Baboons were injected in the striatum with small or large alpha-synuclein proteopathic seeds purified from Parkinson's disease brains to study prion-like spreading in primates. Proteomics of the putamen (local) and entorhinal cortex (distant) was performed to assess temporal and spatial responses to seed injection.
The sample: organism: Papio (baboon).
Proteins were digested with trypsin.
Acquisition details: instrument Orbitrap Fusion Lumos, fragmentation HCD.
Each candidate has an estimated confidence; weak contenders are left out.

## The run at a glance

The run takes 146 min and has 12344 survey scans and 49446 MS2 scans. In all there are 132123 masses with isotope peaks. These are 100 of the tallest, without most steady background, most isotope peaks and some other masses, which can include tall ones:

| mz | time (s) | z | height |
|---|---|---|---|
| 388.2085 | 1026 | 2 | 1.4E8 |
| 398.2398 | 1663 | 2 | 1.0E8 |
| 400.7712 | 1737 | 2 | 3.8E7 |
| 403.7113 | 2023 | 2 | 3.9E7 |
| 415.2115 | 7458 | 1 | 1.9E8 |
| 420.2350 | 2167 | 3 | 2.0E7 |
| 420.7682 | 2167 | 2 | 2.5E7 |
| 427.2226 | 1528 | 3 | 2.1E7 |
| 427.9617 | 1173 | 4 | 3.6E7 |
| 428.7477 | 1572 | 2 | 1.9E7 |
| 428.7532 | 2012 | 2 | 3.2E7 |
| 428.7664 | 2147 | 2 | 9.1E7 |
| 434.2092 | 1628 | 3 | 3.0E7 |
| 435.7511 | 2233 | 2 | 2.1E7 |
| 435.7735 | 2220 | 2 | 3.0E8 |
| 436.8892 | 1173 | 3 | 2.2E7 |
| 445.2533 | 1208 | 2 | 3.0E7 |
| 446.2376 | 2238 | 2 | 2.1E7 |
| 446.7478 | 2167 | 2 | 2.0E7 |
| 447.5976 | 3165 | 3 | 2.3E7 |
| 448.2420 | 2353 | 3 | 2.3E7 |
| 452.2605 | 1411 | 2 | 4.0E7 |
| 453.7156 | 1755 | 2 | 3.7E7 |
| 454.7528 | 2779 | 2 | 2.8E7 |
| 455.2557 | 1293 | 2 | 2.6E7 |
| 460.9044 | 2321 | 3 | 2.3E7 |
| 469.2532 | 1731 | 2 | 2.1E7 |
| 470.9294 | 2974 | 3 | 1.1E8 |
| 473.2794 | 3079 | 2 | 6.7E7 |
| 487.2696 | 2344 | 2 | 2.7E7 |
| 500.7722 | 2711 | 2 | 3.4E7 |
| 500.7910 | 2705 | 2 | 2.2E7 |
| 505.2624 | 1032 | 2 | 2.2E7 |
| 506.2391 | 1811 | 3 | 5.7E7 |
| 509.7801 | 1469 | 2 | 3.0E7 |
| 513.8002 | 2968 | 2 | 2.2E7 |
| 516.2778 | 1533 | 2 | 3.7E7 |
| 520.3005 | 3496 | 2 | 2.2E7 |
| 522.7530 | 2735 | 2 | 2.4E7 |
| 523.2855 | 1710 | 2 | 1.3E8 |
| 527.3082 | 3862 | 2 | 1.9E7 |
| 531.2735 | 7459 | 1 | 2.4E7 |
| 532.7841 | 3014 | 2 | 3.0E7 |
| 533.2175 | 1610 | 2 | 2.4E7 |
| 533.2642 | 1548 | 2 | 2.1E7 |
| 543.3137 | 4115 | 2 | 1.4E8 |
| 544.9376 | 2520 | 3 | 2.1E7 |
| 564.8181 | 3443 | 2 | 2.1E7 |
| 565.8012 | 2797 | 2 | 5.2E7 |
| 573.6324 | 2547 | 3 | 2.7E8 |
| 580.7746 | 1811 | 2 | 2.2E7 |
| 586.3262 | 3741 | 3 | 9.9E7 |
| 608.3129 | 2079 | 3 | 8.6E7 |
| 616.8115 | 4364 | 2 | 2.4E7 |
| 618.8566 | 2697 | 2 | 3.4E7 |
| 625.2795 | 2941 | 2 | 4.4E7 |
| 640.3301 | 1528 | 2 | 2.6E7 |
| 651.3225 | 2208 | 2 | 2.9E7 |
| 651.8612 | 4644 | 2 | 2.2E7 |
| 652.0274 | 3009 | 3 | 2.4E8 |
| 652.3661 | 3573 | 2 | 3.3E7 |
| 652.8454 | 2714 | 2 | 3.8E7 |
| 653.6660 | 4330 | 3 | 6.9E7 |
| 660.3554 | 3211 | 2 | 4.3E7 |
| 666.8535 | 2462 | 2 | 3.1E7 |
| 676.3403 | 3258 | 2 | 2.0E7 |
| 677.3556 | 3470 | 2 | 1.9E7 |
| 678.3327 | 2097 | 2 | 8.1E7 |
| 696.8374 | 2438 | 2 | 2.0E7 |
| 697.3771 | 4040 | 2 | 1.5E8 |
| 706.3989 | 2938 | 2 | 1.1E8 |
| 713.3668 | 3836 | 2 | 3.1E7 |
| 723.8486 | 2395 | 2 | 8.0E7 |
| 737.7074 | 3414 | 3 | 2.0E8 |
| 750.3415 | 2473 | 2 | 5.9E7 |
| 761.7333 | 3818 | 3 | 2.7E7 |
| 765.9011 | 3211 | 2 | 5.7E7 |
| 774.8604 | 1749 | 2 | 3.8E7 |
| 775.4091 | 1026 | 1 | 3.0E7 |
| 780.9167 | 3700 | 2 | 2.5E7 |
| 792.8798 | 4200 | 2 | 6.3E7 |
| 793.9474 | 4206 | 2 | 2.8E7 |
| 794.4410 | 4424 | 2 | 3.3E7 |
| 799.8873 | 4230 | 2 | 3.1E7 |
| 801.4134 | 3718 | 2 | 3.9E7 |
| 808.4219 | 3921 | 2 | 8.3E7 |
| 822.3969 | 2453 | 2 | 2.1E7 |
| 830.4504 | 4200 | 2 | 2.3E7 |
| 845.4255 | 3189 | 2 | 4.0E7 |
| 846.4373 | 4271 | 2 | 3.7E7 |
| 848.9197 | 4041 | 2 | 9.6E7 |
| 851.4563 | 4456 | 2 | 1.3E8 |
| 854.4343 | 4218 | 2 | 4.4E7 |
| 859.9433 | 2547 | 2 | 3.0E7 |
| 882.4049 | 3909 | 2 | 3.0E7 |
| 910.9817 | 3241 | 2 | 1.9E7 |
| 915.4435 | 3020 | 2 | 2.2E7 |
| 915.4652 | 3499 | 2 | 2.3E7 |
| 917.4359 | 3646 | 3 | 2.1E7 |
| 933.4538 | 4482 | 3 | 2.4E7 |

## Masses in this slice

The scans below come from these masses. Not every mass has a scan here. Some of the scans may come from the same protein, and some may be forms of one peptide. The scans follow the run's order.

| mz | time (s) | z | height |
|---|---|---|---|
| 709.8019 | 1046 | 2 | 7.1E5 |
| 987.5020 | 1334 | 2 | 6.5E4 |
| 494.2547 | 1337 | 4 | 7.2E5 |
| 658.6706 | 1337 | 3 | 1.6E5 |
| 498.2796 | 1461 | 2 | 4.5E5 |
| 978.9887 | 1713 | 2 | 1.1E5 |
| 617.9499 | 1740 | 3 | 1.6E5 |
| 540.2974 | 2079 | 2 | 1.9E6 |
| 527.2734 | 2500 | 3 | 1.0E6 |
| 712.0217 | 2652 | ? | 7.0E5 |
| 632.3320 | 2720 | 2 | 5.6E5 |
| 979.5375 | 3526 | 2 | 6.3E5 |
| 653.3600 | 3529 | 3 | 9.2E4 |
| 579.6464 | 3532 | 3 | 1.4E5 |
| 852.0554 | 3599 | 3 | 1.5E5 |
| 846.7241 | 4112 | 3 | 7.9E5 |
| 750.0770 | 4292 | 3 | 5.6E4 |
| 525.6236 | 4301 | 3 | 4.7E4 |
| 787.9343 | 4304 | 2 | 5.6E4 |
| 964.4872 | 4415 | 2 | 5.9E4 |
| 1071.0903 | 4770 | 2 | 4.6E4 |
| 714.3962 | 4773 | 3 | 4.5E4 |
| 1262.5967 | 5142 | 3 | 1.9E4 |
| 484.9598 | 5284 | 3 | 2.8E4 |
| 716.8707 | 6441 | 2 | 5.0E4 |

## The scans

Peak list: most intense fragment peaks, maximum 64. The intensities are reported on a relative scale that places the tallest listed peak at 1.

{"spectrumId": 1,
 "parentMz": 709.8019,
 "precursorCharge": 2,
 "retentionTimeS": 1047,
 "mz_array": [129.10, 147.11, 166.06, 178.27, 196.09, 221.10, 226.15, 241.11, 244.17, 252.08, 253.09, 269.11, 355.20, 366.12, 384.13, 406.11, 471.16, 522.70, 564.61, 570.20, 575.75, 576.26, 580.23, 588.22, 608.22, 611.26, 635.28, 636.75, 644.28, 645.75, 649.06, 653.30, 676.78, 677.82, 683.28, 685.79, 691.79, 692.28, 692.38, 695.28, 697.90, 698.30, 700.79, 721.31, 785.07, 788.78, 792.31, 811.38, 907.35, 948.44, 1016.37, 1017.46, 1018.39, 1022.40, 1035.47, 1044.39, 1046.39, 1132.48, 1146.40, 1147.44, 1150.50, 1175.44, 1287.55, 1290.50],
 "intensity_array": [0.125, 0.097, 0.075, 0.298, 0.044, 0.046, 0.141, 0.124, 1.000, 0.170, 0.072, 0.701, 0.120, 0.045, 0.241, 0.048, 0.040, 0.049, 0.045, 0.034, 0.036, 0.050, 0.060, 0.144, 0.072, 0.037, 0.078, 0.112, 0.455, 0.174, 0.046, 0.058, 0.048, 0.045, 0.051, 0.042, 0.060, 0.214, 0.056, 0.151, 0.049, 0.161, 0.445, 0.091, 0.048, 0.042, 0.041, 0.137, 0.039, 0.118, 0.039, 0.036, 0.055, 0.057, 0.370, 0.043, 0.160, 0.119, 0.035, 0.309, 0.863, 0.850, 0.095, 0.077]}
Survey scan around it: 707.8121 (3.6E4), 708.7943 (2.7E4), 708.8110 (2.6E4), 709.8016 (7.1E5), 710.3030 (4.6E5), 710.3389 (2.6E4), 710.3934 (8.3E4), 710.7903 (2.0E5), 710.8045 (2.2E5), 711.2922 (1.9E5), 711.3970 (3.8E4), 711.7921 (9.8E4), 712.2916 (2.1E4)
What each peak is:
y(1) 147.11
y(2) 244.17
y(5) 611.26
y(6) 698.30
y(7) 811.38
y(8) 948.44
y(9) 1035.47
y(10) 1150.50
y(10)++ 575.75
y(11) 1287.55
y(11)++ 644.28
b(2) 269.11
b(3) 384.13
b(4) 471.16
b(5) 608.22
b(6) 721.31
b(9) 1046.39
b(10) 1175.44
b(10)++ 588.22
b(11)++ 636.75
y(1)-H2O 129.10
y(2)-H2O 226.15
y(3)-H2O 355.20
y(9)-H2O 1017.46
y(10)-H2O 1132.48
y(11)-H2O++ 635.28
b(3)-H2O 366.12
a(2) 241.11
a(5) 580.23
a(10) 1147.44
p-H2O++ 700.79
internal HD 253.09
y(10)++ M+1 576.26
Rank 1: MHDSHLSSEEPK, carrying a sodium ion in place of a proton (+21.982 Da) at an undetermined site
Conf.: strong
Source protein: Amino acid transporter (SLC1A2, A0A2I3LZQ5, Papio anubis)

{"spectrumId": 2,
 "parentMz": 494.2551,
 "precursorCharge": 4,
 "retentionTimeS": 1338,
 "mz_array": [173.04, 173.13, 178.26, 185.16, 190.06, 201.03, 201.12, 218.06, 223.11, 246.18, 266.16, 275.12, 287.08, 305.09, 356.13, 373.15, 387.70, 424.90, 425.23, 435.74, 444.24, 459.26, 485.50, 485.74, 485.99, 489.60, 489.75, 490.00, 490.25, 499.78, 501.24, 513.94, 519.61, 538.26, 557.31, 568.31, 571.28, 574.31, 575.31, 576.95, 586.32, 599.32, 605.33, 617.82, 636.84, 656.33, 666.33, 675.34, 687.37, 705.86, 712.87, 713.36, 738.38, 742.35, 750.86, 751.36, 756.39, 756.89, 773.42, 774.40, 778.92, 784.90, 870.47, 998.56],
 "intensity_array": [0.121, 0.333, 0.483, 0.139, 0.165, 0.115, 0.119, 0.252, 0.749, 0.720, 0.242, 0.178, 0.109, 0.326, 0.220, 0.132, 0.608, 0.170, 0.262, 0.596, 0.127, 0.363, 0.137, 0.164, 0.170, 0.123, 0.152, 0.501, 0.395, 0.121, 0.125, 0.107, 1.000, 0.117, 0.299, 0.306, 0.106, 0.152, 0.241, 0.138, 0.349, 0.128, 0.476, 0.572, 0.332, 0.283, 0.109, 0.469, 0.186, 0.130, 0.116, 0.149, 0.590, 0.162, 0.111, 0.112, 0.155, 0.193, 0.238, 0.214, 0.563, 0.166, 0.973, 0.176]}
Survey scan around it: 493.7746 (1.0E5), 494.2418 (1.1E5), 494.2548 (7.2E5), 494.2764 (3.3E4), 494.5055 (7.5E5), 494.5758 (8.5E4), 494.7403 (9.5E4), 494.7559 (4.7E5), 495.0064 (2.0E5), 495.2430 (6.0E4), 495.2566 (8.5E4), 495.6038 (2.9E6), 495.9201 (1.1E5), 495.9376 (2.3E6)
What each peak is:
y(2) 246.18
y(8) 773.42
y(9) 870.47
y(9)++ 435.74
y(10) 998.56
y(10)++ 499.78
y(11)++ 568.31
y(12)++ 636.84
y(12)+++ 424.90
y(15)++ 778.92
y(15)+++ 519.61
y(16)+++ 557.31
y(17)+++ 586.32
y(18)+++ 605.33
b(2) 218.06
b(3) 305.09
b(15)++ 750.86
b(17)+++ 576.95
y(8)-NH3 756.39
b(3)-H2O 287.08
b(15)-NH3++ 742.35
a(2) 190.06
p-H2O++++ 489.75
p-NH3++++ 490.00
internal SL-CO 173.13
internal SL 201.12
internal HK 266.16
internal HH 275.12
y(12)+++ M+1 425.23
p-NH3++++ M+1 490.25
b(15)++ M+1 751.36
Rank 1: C(cam)GSLGNIHHKPGGGQVEVK
Conf.: very strong
Source protein: Microtubule-associated protein (MAPT, A0A2I3LT85, Papio anubis)

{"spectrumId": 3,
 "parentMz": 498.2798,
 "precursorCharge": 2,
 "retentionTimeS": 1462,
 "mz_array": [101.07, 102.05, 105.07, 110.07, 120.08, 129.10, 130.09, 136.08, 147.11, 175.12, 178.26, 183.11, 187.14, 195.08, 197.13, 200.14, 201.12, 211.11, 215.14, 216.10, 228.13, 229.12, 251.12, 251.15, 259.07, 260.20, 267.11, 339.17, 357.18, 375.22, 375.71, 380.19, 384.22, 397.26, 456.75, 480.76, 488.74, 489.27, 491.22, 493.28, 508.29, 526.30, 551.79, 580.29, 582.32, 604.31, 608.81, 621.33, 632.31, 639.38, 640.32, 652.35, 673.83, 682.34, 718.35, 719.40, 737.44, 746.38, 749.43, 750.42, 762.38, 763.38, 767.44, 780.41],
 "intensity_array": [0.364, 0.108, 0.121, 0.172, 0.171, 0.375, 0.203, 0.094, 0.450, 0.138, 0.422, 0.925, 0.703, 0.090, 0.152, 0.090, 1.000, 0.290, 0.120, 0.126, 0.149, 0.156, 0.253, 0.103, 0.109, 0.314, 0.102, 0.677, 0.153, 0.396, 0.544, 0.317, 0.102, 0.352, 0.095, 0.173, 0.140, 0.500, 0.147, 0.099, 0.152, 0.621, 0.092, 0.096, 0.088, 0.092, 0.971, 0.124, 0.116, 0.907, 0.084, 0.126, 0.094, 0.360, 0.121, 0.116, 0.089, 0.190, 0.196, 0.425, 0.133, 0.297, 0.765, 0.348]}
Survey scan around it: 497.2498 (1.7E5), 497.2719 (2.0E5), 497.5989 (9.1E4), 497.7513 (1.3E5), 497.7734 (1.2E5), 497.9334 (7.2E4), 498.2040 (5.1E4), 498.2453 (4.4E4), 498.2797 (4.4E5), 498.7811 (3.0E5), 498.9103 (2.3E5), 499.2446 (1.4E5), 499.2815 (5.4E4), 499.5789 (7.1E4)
What each peak is:
y(1) 147.11
y(2) 260.20
y(3) 397.26
y(4) 526.30
y(5) 639.38
y(6) 767.44
y(6)++ 384.22
b(2) 229.12
b(3) 357.18
y(1)-H2O 129.10
y(1)-NH3 130.09
y(4)-H2O 508.29
y(6)-H2O 749.43
y(6)-NH3 750.42
y(6)-H2O++ 375.22
y(6)-NH3++ 375.71
b(2)-H2O 211.11
b(3)-H2O 339.17
b(6)-H2O 718.35
a(1) 102.05
a(2) 201.12
p-H2O++ 489.27
internal VQ-CO 200.14
internal VQ 228.13
internal HI 251.15
internal EH 267.11
internal IEH 380.19
internal IEHI 493.28
Imm-Q 101.07
Imm-H 110.07
Rank 1: EVQIEHIK
Conf.: very strong
Source protein: Carboxymethylenebutenolidase homolog (CMBL, A0A096MSN0, Papio anubis)

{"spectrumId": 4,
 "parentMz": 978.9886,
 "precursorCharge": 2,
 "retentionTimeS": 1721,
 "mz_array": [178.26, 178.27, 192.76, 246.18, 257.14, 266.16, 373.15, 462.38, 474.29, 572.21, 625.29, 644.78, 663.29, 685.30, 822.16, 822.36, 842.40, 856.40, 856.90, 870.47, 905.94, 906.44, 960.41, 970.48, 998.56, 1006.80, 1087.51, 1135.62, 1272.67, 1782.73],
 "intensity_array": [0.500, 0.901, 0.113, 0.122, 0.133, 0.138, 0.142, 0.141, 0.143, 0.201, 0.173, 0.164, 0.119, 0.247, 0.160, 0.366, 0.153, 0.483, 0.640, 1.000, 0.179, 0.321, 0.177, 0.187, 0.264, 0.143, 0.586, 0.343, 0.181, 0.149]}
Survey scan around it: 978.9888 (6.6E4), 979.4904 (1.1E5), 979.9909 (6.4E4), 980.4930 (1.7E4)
What each peak is:
y(2) 246.18
y(4) 474.29
y(9) 870.47
y(10) 998.56
y(11) 1135.62
y(12) 1272.67
b(6) 572.21
b(7) 685.30
b(8) 822.36
b(10) 1087.51
b(17)++ 856.40
b(18)++ 905.94
p-NH3++ 970.48
internal HK 266.16
b(17)++ M+1 856.90
b(18)++ M+1 906.44
Rank 1: C(cam)GSLGN(-nh3)IHHKPGGGQVEVK
Conf.: very weak
Source protein: Microtubule-associated protein (MAPT, A0A2I3LT85, Papio anubis), if the peptide is right

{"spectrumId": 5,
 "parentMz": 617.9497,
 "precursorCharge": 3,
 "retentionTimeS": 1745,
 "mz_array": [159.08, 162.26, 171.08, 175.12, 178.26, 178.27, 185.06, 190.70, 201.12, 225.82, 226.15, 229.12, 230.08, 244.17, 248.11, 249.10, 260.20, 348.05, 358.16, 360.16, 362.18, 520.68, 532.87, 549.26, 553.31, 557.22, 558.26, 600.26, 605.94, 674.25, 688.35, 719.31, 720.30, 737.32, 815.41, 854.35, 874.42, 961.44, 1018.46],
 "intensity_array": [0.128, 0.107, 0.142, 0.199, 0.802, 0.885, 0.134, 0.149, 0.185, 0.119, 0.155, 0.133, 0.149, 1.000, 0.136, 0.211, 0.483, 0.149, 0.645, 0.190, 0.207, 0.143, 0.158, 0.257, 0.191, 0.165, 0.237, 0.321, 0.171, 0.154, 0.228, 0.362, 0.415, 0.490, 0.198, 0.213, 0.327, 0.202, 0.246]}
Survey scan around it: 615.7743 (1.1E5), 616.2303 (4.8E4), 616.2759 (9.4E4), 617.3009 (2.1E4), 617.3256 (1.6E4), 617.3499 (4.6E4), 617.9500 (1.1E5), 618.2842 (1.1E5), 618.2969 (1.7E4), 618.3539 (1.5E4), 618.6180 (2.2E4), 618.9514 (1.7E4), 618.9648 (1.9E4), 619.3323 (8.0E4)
What each peak is:
y(2) 244.17
y(6) 688.35
y(8) 874.42
y(9) 961.44
y(10) 1018.46
y(11)++ 558.26
b(6) 737.32
y(2)-H2O 226.15
y(11)-H2O++ 549.26
b(2)-H2O 248.11
b(2)-NH3 249.10
b(3)-NH3 362.18
b(6)-H2O 719.31
b(6)-NH3 720.30
b(6)-H2O++ 360.16
internal DI-CO 201.12
internal DI 229.12
internal ND 230.08
Rank 1: QHLENDPGSGEDTDIPK
Conf.: strong
Source protein: Thioredoxin-like protein 1 (TXNL1, A0A8I5N687, Papio anubis)

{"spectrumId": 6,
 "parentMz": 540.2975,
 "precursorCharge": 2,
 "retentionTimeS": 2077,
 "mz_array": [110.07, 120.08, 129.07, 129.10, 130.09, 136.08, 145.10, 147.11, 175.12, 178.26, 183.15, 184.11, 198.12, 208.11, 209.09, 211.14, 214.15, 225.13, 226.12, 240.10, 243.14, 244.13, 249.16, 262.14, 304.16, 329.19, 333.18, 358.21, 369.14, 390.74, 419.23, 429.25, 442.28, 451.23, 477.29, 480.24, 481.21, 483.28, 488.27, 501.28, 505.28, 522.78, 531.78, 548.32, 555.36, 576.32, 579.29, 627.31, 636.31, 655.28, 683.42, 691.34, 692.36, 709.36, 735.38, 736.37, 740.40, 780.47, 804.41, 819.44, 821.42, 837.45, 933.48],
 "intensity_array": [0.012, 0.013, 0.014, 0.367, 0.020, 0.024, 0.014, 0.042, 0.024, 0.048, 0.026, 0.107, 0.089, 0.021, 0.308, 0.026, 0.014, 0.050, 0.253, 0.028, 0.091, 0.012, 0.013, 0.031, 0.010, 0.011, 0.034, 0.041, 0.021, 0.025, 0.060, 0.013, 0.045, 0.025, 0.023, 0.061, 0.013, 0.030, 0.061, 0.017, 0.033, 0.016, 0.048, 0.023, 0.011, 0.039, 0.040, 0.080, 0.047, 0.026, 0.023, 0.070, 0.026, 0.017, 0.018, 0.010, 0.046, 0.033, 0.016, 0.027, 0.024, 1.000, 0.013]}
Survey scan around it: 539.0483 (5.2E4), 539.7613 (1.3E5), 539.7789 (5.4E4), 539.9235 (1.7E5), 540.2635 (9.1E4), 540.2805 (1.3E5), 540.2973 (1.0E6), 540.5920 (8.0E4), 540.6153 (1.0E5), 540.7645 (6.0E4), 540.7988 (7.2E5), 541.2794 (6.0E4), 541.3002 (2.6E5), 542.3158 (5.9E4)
What each peak is:
y(1) 147.11
y(2) 262.14
y(3) 333.18
y(4) 480.24
y(5) 627.31
y(6) 740.40
y(7) 837.45
y(7)++ 419.23
y(8)++ 483.28
b(2) 243.14
b(8) 933.48
y(1)-H2O 129.10
y(1)-NH3 130.09
y(2)-H2O 244.13
y(7)-H2O 819.44
b(2)-H2O 225.13
b(2)-NH3 226.12
p-NH3++ 531.78
internal PL-CO 183.15
internal PL 211.14
internal PLF 358.21
internal FFAD 481.21
internal PLFF 505.28
internal PLFFA 576.32
internal PLFFAD 691.34
Imm-F 120.08
Rank 1: NKPLFFADK
Conf.: very strong
Source protein: Annexin (ANXA6, A0A2I3LXD9, Papio anubis)
Further peaks fit a co-eluting peptide: IDKTDYM(ox)VGSYGPR [z=3] - y(1) 175.12, y(3) 329.19, y(5) 579.29, y(6) 636.31, y(7) 735.38

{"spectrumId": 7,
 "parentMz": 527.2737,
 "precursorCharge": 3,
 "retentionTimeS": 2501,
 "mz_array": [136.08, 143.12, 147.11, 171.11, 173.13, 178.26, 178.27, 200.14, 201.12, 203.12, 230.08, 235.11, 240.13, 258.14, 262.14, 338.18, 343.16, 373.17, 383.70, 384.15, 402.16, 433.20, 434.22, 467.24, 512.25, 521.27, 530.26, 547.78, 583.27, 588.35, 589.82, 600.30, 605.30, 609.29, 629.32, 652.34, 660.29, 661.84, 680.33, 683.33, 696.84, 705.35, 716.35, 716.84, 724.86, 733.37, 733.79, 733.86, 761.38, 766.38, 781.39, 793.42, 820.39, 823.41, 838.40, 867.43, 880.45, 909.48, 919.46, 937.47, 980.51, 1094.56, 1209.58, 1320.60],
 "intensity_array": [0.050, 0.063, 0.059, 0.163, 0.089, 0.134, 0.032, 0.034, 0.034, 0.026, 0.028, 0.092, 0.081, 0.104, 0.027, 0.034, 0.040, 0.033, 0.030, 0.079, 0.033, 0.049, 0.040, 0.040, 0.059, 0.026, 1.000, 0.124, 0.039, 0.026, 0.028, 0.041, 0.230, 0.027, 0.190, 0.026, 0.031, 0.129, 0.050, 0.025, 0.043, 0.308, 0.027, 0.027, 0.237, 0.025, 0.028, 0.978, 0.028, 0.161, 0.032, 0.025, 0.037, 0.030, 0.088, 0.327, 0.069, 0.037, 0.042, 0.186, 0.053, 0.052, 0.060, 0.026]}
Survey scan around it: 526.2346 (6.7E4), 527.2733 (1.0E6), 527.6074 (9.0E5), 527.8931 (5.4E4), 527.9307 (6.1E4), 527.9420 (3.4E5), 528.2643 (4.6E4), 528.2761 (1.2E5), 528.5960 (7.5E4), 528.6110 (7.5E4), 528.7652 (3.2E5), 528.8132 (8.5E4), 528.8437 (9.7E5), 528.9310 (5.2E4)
What each peak is:
y(1) 147.11
y(2) 262.14
y(5) 433.20
y(6) 530.26
y(7) 629.32
y(8) 766.38
y(8)++ 383.70
y(9) 867.43
y(9)++ 434.22
y(10) 980.51
y(11) 1094.56
y(11)++ 547.78
y(12) 1209.58
y(12)++ 605.30
y(13)++ 661.84
y(14)++ 705.35
y(15)++ 733.86
b(2) 171.11
b(3) 258.14
b(6) 600.30
y(14)-NH3++ 696.84
y(15)-H2O++ 724.86
b(3)-H2O 240.13
b(6)-NH3 583.27
b(9)-H2O++ 467.24
a(2) 143.12
p-H2O+++ 521.27
internal SL-CO 173.13
internal SL 201.12
internal DN 230.08
internal THV 338.18
internal LDN 343.16
internal GSLD 373.17
internal PGGGN(deam) 384.15
Rank 1: IGSLDNITHVPGGGN(deam)K
Conf.: very strong
Source protein: Microtubule-associated protein (MAPT, A0A2I3LT85, Papio anubis)

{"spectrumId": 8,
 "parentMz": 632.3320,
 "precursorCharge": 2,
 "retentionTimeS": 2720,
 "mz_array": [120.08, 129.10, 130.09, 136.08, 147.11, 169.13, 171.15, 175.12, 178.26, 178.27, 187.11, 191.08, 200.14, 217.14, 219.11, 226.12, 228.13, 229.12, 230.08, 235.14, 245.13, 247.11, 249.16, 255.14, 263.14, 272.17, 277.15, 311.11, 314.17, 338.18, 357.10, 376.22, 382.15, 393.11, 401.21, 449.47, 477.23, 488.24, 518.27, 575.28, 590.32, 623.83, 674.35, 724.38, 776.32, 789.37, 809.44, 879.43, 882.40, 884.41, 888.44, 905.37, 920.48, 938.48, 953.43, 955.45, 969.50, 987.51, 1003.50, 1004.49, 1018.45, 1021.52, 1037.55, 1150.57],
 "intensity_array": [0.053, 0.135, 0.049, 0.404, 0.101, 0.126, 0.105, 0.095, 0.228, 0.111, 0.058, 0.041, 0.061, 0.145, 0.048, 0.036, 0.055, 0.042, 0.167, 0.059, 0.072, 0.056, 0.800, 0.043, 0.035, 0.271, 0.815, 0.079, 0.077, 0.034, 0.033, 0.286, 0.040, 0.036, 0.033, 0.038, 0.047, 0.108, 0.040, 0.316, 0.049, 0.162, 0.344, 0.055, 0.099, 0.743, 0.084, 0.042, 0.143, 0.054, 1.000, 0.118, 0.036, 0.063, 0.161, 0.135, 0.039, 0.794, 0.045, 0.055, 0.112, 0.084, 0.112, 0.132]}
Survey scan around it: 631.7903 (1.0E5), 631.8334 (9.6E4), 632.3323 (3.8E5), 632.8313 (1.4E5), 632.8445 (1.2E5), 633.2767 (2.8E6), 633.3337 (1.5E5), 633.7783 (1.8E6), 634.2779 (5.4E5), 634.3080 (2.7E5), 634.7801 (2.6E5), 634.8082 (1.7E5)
What each peak is:
y(1) 175.12
y(2) 272.17
y(3) 401.21
y(4) 488.24
y(5) 575.28
y(6) 674.35
y(7) 789.37
y(8) 888.44
y(9) 987.51
y(10) 1150.57
b(2) 277.15
b(3) 376.22
b(5) 590.32
y(2)-NH3 255.14
y(9)-H2O 969.50
a(2) 249.16
internal VS 187.11
internal YV-CO 235.14
internal YV 263.14
internal VVD 314.17
internal YVVD 477.23
Imm-Y 136.08
Rank 1: IYVVDVSSEPR
Conf.: very strong
Source protein: Methanethiol oxidase (SELENBP1, A0A096MWP7, Papio anubis)
Further peaks fit a co-eluting peptide: YM(ox)AC(cam)C(cam)LLYR [z=2] - b(2) 311.11, y(2) 338.18, b(3) 382.15, y(5) 724.38, y(6) 884.41, y(7) 955.45

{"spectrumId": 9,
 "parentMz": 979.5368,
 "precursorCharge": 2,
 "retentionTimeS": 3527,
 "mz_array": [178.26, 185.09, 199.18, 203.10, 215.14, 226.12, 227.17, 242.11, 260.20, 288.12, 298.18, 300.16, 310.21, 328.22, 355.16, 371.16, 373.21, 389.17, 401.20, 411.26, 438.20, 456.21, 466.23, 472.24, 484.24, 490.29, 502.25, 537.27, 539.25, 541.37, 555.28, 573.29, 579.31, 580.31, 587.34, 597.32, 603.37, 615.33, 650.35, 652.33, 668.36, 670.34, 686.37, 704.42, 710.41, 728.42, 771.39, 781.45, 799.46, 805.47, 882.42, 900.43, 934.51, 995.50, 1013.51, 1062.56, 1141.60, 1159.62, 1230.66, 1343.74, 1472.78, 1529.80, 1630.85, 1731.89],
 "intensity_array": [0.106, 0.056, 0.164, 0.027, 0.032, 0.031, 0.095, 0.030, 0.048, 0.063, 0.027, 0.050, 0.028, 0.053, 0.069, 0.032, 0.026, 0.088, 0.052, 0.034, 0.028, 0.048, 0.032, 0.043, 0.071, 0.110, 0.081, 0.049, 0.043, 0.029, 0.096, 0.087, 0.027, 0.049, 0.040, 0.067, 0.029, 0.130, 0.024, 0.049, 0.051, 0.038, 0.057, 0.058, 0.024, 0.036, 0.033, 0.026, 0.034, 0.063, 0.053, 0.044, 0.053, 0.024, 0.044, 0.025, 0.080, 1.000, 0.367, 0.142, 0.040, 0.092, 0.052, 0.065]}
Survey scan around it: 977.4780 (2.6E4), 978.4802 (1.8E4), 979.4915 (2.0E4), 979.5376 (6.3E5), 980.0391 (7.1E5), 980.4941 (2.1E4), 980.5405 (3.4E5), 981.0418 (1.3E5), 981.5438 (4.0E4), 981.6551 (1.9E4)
What each peak is:
y(2) 260.20
y(4) 490.29
y(5) 603.37
y(6) 704.42
y(7) 805.47
y(8) 934.51
y(9) 1062.56
y(10) 1159.62
y(10)++ 580.31
y(11) 1230.66
y(12) 1343.74
y(13) 1472.78
y(14) 1529.80
y(15) 1630.85
y(16) 1731.89
b(2) 227.17
b(3) 328.22
b(6) 615.33
b(7) 728.42
b(8) 799.46
y(10)-H2O 1141.60
b(3)-H2O 310.21
b(4)-H2O 411.26
b(6)-H2O 597.32
b(7)-H2O 710.41
b(8)-H2O 781.45
a(2) 199.18
a(6) 587.34
internal TT-H2O 185.09
internal TT 203.10
internal IT 215.14
internal PQ 226.12
internal TGE 288.12
internal GEL 300.16
internal PQE 355.16
internal ITTG 373.21
internal TTGE 389.17
internal TGEL 401.20
internal PQET 456.21
internal PQETTI 670.34
Rank 1: IITTGELAPQETTITEIK
Conf.: very strong
Source protein: Adenylate kinase isoenzyme 5 (AK5, A0A096N7X5, Papio anubis)

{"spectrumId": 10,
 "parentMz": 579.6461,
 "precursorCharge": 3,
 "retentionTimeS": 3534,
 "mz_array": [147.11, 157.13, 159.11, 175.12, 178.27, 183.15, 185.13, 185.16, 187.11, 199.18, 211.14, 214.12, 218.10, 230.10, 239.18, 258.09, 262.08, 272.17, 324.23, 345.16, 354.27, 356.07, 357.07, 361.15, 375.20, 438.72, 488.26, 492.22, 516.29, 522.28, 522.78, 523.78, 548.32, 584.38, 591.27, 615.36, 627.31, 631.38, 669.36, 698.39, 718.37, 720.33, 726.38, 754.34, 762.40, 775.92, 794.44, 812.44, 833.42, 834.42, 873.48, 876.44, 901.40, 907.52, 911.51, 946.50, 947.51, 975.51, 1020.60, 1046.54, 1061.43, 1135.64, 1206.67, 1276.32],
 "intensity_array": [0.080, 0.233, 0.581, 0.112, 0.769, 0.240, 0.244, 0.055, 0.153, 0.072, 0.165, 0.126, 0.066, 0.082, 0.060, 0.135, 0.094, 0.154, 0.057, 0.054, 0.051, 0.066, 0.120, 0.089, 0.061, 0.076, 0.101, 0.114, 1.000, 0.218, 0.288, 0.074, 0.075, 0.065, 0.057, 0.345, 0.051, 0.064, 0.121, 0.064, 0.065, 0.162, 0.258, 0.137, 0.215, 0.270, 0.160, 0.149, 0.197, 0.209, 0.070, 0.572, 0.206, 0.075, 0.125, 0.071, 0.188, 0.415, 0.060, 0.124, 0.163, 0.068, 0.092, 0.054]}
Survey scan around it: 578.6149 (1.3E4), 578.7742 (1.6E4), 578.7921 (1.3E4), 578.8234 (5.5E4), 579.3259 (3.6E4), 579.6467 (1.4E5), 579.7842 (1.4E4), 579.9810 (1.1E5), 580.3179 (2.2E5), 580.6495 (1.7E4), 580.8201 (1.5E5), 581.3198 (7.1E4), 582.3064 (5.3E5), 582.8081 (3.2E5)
What each peak is:
y(1) 147.11
y(5) 631.38
y(6) 794.44
y(7) 907.52
y(8) 1020.60
y(9) 1135.64
y(10) 1206.67
y(11)++ 669.36
y(12)++ 726.38
y(13)++ 775.92
b(2) 187.11
a(2) 159.11
Rank 1: SVVNMADIIYKDQLK
Conf.: very strong
Source protein: ADAM metallopeptidase domain 22 (ADAM22, A0A2I3M499, Papio anubis)
Further peaks fit a co-eluting peptide: LPLLDIAC(cam)NK [z=2] - b(2) 211.14, b(3) 324.23, y(4) 492.22, y(6) 720.33, y(7) 833.42, y(8) 946.50

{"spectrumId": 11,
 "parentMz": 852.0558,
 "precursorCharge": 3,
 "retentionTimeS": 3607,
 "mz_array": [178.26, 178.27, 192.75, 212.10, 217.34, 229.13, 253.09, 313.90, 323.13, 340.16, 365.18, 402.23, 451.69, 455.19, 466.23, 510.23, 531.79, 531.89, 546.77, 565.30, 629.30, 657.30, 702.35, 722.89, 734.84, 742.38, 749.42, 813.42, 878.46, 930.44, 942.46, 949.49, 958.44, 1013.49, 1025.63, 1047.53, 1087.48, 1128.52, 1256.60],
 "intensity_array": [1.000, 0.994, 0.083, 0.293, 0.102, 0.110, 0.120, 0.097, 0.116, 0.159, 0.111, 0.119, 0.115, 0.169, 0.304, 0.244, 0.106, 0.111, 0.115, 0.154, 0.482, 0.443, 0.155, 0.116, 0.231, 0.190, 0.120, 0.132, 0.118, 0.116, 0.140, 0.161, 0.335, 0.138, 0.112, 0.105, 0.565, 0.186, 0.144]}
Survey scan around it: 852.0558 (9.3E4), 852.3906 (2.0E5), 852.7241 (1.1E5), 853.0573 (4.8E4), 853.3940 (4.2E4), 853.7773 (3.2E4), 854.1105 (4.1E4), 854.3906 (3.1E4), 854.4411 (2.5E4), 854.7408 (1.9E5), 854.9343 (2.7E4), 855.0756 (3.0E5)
What each peak is:
y(3) 365.18
y(4) 466.23
y(5) 629.30
y(6) 742.38
y(7) 813.42
y(8) 942.46
y(9) 1013.49
y(10) 1128.52
b(5) 510.23
b(6) 657.30
b(9) 958.44
b(10) 1087.48
y(4)-CH4SO 402.23
y(5)-CH4SO 565.30
y(7)-CH4SO 749.42
y(8)-CH4SO 878.46
y(9)-CH4SO 949.49
a(9) 930.44
internal PNQ 340.16
internal PNQD 455.19
Rank 1: GSIHDFPGFEPNQDAEALYTAM(ox)K
Conf.: very strong
Source protein: Annexin (ANXA6, A0A2I3LXD9, Papio anubis)

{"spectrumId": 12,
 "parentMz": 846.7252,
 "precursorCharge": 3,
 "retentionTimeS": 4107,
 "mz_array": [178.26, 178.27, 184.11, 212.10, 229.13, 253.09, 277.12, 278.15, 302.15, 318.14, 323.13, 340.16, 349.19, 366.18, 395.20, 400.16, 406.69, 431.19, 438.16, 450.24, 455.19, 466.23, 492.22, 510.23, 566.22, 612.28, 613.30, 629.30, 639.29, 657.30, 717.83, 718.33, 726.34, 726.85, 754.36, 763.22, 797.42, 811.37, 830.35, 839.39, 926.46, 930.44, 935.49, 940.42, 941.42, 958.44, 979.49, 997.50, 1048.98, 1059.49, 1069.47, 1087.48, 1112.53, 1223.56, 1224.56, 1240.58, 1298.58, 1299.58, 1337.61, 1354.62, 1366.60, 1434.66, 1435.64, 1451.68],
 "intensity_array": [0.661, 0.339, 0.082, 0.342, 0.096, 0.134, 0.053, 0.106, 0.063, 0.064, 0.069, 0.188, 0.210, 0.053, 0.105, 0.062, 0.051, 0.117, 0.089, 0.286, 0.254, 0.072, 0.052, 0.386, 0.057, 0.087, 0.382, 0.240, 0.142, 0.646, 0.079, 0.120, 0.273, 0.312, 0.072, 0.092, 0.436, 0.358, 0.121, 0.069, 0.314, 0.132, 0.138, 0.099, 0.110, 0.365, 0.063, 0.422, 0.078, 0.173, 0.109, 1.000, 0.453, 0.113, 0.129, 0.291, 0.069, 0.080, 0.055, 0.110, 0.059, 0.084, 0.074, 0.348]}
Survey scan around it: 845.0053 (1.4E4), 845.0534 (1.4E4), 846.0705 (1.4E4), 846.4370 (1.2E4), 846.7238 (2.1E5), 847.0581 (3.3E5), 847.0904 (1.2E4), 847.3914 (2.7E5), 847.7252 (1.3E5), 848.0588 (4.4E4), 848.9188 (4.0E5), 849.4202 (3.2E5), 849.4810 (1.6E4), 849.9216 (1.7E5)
Relative to scan 11, this peptide measures about 15.99 Da lighter. Recurring here: that scan's b(5), b(6), b(9) and b(10). Shifted by that mass: that scan's y(3) to 349.19, y(4) to 450.24, y(5) to 613.30, y(7) to 797.42, y(8) to 926.46.
What each peak is:
y(2) 278.15
y(3) 349.19
y(4) 450.24
y(5) 613.30
y(7) 797.42
y(8) 926.46
y(9) 997.50
y(10) 1112.53
y(11) 1240.58
y(12) 1354.62
y(13) 1451.68
y(13)++ 726.34
b(4) 395.20
b(5) 510.23
b(6) 657.30
b(7) 754.36
b(8) 811.37
b(9) 958.44
b(10) 1087.48
b(12) 1298.58
y(9)-H2O 979.49
y(11)-NH3 1223.56
y(11)-NH3++ 612.28
y(12)-NH3 1337.61
y(13)-NH3 1434.66
y(13)-NH3++ 717.83
b(5)-H2O 492.22
b(6)-H2O 639.29
b(10)-H2O 1069.47
a(6) 629.30
a(9) 930.44
a(10) 1059.49
internal PN-CO 184.11
internal PN 212.10
internal HD 253.09
internal FE 277.12
internal FPG 302.15
internal PNQ 340.16
internal IHD 366.18
internal HDF 400.16
internal PGFE 431.19
internal PNQD 455.19
y(13)-NH3++ M+1 718.33
y(13)++ M+1 726.85
y(11)-NH3 M+1 1224.56
b(12) M+1 1299.58
Rank 1: GSIHDFPGFEPNQDAEALYTAMK
Conf.: very strong
Source protein: Annexin (ANXA6, A0A2I3LXD9, Papio anubis)

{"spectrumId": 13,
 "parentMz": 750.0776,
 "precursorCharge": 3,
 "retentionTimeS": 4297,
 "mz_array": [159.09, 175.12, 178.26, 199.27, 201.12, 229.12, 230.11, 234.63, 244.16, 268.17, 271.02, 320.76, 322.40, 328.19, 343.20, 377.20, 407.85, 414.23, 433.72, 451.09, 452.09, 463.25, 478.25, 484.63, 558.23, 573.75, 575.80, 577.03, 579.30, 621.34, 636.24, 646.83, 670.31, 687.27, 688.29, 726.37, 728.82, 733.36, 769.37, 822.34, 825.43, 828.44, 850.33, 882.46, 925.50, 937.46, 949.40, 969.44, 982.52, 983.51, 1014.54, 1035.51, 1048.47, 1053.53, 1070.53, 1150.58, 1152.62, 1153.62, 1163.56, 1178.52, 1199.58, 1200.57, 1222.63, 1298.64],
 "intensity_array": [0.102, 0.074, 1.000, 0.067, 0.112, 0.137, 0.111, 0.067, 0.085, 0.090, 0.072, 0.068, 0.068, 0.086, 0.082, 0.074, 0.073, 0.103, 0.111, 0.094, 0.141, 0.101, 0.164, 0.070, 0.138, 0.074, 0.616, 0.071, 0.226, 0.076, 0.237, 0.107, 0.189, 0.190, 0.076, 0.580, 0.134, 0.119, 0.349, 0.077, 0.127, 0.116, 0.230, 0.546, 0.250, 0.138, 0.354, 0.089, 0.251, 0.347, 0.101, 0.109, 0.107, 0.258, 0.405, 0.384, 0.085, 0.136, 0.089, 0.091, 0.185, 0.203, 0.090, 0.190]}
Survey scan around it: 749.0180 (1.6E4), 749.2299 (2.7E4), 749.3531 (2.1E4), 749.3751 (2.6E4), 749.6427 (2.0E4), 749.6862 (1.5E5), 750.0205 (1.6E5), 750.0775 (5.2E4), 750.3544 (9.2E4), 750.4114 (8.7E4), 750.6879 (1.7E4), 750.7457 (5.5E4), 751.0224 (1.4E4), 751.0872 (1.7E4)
What each peak is:
y(8) 828.44
y(9) 925.50
y(9)++ 463.25
y(10) 982.52
y(12) 1152.62
b(2) 230.11
b(3) 343.20
b(4) 414.23
b(10) 983.51
b(12) 1153.62
Rank 1: TQIAPGSQTVLGIGPGPADLIDK
Conf.: strong
Source protein: Peptidyl-tRNA hydrolase 2, mitochondrial (PTRH2, A0A096P4W9, Papio anubis)
Further peaks fit a co-eluting peptide: WGDAGAEYVVESTGVFTTTEK [z=3] - y(3) 377.20, y(4) 478.25, b(6) 558.23, y(5) 579.30, b(7) 687.27, y(6) 726.37, y(7) 825.43, b(8) 850.33, y(8) 882.46, b(9) 949.40, b(10) 1048.47, y(10) 1070.53, y(11) 1199.58, y(12) 1298.64

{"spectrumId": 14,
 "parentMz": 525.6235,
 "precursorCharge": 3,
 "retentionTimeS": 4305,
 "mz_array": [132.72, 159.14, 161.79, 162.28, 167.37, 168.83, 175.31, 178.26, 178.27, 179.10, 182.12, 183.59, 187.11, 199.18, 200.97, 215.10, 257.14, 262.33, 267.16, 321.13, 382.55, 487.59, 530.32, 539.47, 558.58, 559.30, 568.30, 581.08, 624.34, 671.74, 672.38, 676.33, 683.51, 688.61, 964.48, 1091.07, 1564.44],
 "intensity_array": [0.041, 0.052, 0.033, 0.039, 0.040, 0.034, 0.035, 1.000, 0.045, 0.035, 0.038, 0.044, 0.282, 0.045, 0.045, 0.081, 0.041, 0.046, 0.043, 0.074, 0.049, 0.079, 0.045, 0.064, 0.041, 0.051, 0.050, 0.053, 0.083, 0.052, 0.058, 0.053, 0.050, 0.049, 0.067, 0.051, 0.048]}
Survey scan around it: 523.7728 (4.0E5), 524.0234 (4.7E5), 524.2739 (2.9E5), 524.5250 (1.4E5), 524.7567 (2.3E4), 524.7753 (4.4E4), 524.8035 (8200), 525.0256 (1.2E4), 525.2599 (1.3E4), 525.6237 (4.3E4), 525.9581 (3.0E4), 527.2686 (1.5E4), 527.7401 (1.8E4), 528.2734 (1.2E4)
What each peak is:
y(4) 559.30
y(5) 672.38
y(7) 964.48
y(10)++ 624.34
b(2) 215.10
a(2) 187.11
Rank 1: DVILGLEYLHFQK
Conf.: strong
Source protein: calcium/calmodulin-dependent protein kinase (CAMKK1, A0A2I3MXN9, Papio anubis)

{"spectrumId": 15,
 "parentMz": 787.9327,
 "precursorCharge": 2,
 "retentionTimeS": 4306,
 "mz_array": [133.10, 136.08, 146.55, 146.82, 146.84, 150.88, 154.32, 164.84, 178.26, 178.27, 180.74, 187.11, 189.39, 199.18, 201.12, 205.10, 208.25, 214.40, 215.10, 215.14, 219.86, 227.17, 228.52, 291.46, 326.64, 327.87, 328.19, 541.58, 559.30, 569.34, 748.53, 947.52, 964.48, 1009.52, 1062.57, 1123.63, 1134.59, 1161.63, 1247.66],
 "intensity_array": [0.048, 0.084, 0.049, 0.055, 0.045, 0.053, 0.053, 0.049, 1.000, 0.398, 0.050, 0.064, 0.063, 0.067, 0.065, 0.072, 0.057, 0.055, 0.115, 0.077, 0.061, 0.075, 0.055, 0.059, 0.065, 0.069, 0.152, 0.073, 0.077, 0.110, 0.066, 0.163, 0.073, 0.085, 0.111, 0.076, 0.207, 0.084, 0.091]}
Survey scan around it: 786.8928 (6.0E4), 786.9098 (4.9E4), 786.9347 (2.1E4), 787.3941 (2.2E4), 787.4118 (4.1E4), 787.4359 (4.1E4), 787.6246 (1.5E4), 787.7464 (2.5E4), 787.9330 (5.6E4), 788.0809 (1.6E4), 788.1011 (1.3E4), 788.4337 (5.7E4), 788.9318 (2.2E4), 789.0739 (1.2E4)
The same neutral mass as scan 14, in a different charge state and at about the same time. Recurring here: scan 14's b(2), y(4) and y(7).
What each peak is:
y(4) 559.30
y(7) 964.48
y(9) 1134.59
b(2) 215.10
b(3) 328.19
a(2) 187.11
Imm-Y 136.08
Rank 1: DVILGLEYLHFQK
Conf.: strong
Source protein: calcium/calmodulin-dependent protein kinase (CAMKK1, A0A2I3MXN9, Papio anubis)

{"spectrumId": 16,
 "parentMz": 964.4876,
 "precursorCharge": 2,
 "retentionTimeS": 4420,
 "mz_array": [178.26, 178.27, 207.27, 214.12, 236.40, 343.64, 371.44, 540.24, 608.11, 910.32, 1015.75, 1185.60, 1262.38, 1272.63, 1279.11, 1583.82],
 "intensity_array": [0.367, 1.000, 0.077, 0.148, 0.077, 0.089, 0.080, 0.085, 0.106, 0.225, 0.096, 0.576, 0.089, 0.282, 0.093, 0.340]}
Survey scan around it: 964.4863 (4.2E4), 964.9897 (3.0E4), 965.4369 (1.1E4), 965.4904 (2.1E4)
What each peak is:
y(10) 1185.60
y(11) 1272.63
y(14) 1583.82
b(2) 214.12
Rank 1: VNMPTLSPAELWQATNR
Conf.: strong
Source protein: Probable proline--tRNA ligase, mitochondrial (PARS2, A0A8I5NAP1, Papio anubis)

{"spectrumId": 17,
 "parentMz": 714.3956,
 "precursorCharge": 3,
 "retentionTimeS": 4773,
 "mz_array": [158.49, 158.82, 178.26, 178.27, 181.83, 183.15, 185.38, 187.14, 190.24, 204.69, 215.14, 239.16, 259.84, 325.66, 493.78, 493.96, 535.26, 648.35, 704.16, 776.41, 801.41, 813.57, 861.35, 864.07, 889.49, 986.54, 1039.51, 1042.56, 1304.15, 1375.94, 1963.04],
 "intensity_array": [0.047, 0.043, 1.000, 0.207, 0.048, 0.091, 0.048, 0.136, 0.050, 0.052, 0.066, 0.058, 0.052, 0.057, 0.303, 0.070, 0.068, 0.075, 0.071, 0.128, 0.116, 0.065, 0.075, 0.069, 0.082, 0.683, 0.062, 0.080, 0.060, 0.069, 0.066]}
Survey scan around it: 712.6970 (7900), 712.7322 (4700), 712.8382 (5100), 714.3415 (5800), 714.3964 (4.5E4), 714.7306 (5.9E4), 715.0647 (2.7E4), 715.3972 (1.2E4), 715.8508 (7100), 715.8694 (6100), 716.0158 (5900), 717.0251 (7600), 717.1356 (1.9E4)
What each peak is:
y(4) 535.26
y(5) 648.35
y(6) 776.41
y(7) 889.49
y(8) 986.54
y(8)++ 493.78
b(2) 215.14
b(8) 801.41
b(11) 1042.56
a(2) 187.14
Rank 1: TLSLSGNQLGALPLQLC(cam)SLR
Conf.: strong
Source protein: Leucine-rich repeat-containing protein 57 (LRRC57, A0A096N5I0, Papio anubis)

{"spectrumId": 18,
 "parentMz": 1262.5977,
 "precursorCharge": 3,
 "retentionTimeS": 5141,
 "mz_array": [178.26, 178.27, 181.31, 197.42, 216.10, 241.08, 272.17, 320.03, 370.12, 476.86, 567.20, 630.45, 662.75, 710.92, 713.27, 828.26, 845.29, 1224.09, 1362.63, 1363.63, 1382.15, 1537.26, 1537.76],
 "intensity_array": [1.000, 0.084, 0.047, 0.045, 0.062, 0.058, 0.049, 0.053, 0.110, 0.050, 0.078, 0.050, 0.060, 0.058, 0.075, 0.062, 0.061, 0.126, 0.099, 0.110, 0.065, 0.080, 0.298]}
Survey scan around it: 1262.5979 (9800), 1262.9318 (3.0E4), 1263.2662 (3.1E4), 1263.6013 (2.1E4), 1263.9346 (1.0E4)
What each peak is:
y(2) 272.17
y(12) 1362.63
y(24)++ 1224.09
y(30)++ 1537.26
b(2) 241.08
b(3) 370.12
b(6) 713.27
b(5)-H2O 567.20
y(12) M+1 1363.63
Rank 1: (pyro)-QEESQQPLTDLSPAGVTVLGAFGDSPTPTPDHEEPR
Conf.: weak
Source protein: PILR alpha associated neural protein (PIANP, A0A096MN51, Papio anubis), if the peptide is right

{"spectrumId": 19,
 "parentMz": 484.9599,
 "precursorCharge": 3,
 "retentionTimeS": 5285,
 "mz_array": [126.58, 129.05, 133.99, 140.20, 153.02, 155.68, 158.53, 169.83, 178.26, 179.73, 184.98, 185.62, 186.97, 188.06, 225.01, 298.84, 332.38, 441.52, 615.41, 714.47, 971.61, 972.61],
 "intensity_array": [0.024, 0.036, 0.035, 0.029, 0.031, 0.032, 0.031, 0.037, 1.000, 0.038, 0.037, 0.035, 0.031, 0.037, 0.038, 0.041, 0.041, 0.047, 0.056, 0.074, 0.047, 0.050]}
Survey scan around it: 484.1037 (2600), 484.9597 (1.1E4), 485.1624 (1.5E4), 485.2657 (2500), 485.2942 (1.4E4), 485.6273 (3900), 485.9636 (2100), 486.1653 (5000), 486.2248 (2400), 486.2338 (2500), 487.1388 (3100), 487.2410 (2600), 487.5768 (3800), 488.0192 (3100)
What each peak is:
y(5) 615.41
y(6) 714.47
y(9) 971.61
Rank 1: GDLVPSGIVLELLK
Conf.: weak
Source protein: Adenylate kinase isoenzyme 5 (AK5, A0A096N7X5, Papio anubis), if the peptide is right

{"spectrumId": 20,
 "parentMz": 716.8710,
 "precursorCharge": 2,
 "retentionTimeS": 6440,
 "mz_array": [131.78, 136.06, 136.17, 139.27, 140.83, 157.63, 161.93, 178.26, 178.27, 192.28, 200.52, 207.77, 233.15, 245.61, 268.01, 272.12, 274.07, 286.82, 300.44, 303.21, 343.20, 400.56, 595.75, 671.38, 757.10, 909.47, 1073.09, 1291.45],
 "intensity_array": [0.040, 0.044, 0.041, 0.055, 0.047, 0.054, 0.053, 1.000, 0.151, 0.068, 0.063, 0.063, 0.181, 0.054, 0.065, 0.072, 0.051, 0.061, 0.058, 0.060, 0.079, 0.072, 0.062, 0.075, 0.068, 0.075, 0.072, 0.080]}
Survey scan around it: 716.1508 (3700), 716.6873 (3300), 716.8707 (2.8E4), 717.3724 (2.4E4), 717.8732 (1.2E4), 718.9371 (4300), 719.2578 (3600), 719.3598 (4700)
What each peak is:
y(2) 233.15
b(3) 272.12
y(3)-H2O 343.20
y(6)-H2O 671.38
Rank 1: DGVMDLLTQVQTI
Conf.: weak
Source protein: Probable proline--tRNA ligase, mitochondrial (PARS2, A0A8I5NAP1, Papio anubis), if the peptide is right

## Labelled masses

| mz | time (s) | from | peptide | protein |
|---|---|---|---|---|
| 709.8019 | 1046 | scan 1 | MHDSHLSSEEPK plus a sodium ion in place of a proton (+21.982 Da), site not determined | SLC1A2 |
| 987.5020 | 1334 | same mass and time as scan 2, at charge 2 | C(cam)GSLGNIHHKPGGGQVEVK | MAPT |
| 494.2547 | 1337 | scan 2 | C(cam)GSLGNIHHKPGGGQVEVK | MAPT |
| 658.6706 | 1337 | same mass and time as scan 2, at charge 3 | C(cam)GSLGNIHHKPGGGQVEVK | MAPT |
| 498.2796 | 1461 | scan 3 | EVQIEHIK | CMBL |
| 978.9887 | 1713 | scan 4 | C(cam)GSLGN(-nh3)IHHKPGGGQVEVK (only a guess) | MAPT, if the peptide is right |
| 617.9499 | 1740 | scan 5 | QHLENDPGSGEDTDIPK | TXNL1 |
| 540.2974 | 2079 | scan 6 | NKPLFFADK | ANXA6 |
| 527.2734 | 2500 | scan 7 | IGSLDNITHVPGGGN(deam)K | MAPT |
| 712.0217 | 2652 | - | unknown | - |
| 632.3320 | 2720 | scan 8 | IYVVDVSSEPR | SELENBP1 |
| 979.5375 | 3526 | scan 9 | IITTGELAPQETTITEIK | AK5 |
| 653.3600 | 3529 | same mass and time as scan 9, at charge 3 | IITTGELAPQETTITEIK | AK5 |
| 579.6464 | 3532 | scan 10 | SVVNMADIIYKDQLK | ADAM22 |
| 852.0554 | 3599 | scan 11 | GSIHDFPGFEPNQDAEALYTAM(ox)K | ANXA6 |
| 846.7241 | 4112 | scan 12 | GSIHDFPGFEPNQDAEALYTAMK | ANXA6 |
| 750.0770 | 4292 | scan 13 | TQIAPGSQTVLGIGPGPADLIDK | PTRH2 |
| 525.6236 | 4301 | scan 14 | DVILGLEYLHFQK | CAMKK1 |
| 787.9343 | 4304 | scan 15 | DVILGLEYLHFQK | CAMKK1 |
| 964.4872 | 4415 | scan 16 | VNMPTLSPAELWQATNR | PARS2 |
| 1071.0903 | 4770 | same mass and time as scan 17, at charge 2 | TLSLSGNQLGALPLQLC(cam)SLR | LRRC57 |
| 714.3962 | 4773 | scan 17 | TLSLSGNQLGALPLQLC(cam)SLR | LRRC57 |
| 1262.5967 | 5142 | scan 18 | (pyro)-QEESQQPLTDLSPAGVTVLGAFGDSPTPTPDHEEPR (uncertain) | PIANP, if the peptide is right |
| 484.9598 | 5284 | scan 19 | GDLVPSGIVLELLK (uncertain) | AK5, if the peptide is right |
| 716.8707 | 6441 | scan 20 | DGVMDLLTQVQTI (uncertain) | PARS2, if the peptide is right |

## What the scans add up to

- Scans 2 and 7: 2 peptides of Microtubule-associated protein (MAPT, A0A2I3LT85, Papio anubis). These scans cover residues 322-340 and 354-369 of its 441 residues. Scan 4 may belong here too.
- Scans 6, 11 and 12: 2 peptides of Annexin (ANXA6, A0A2I3LXD9, Papio anubis). These scans cover residues 12-34 and 599-607 of its 673 residues.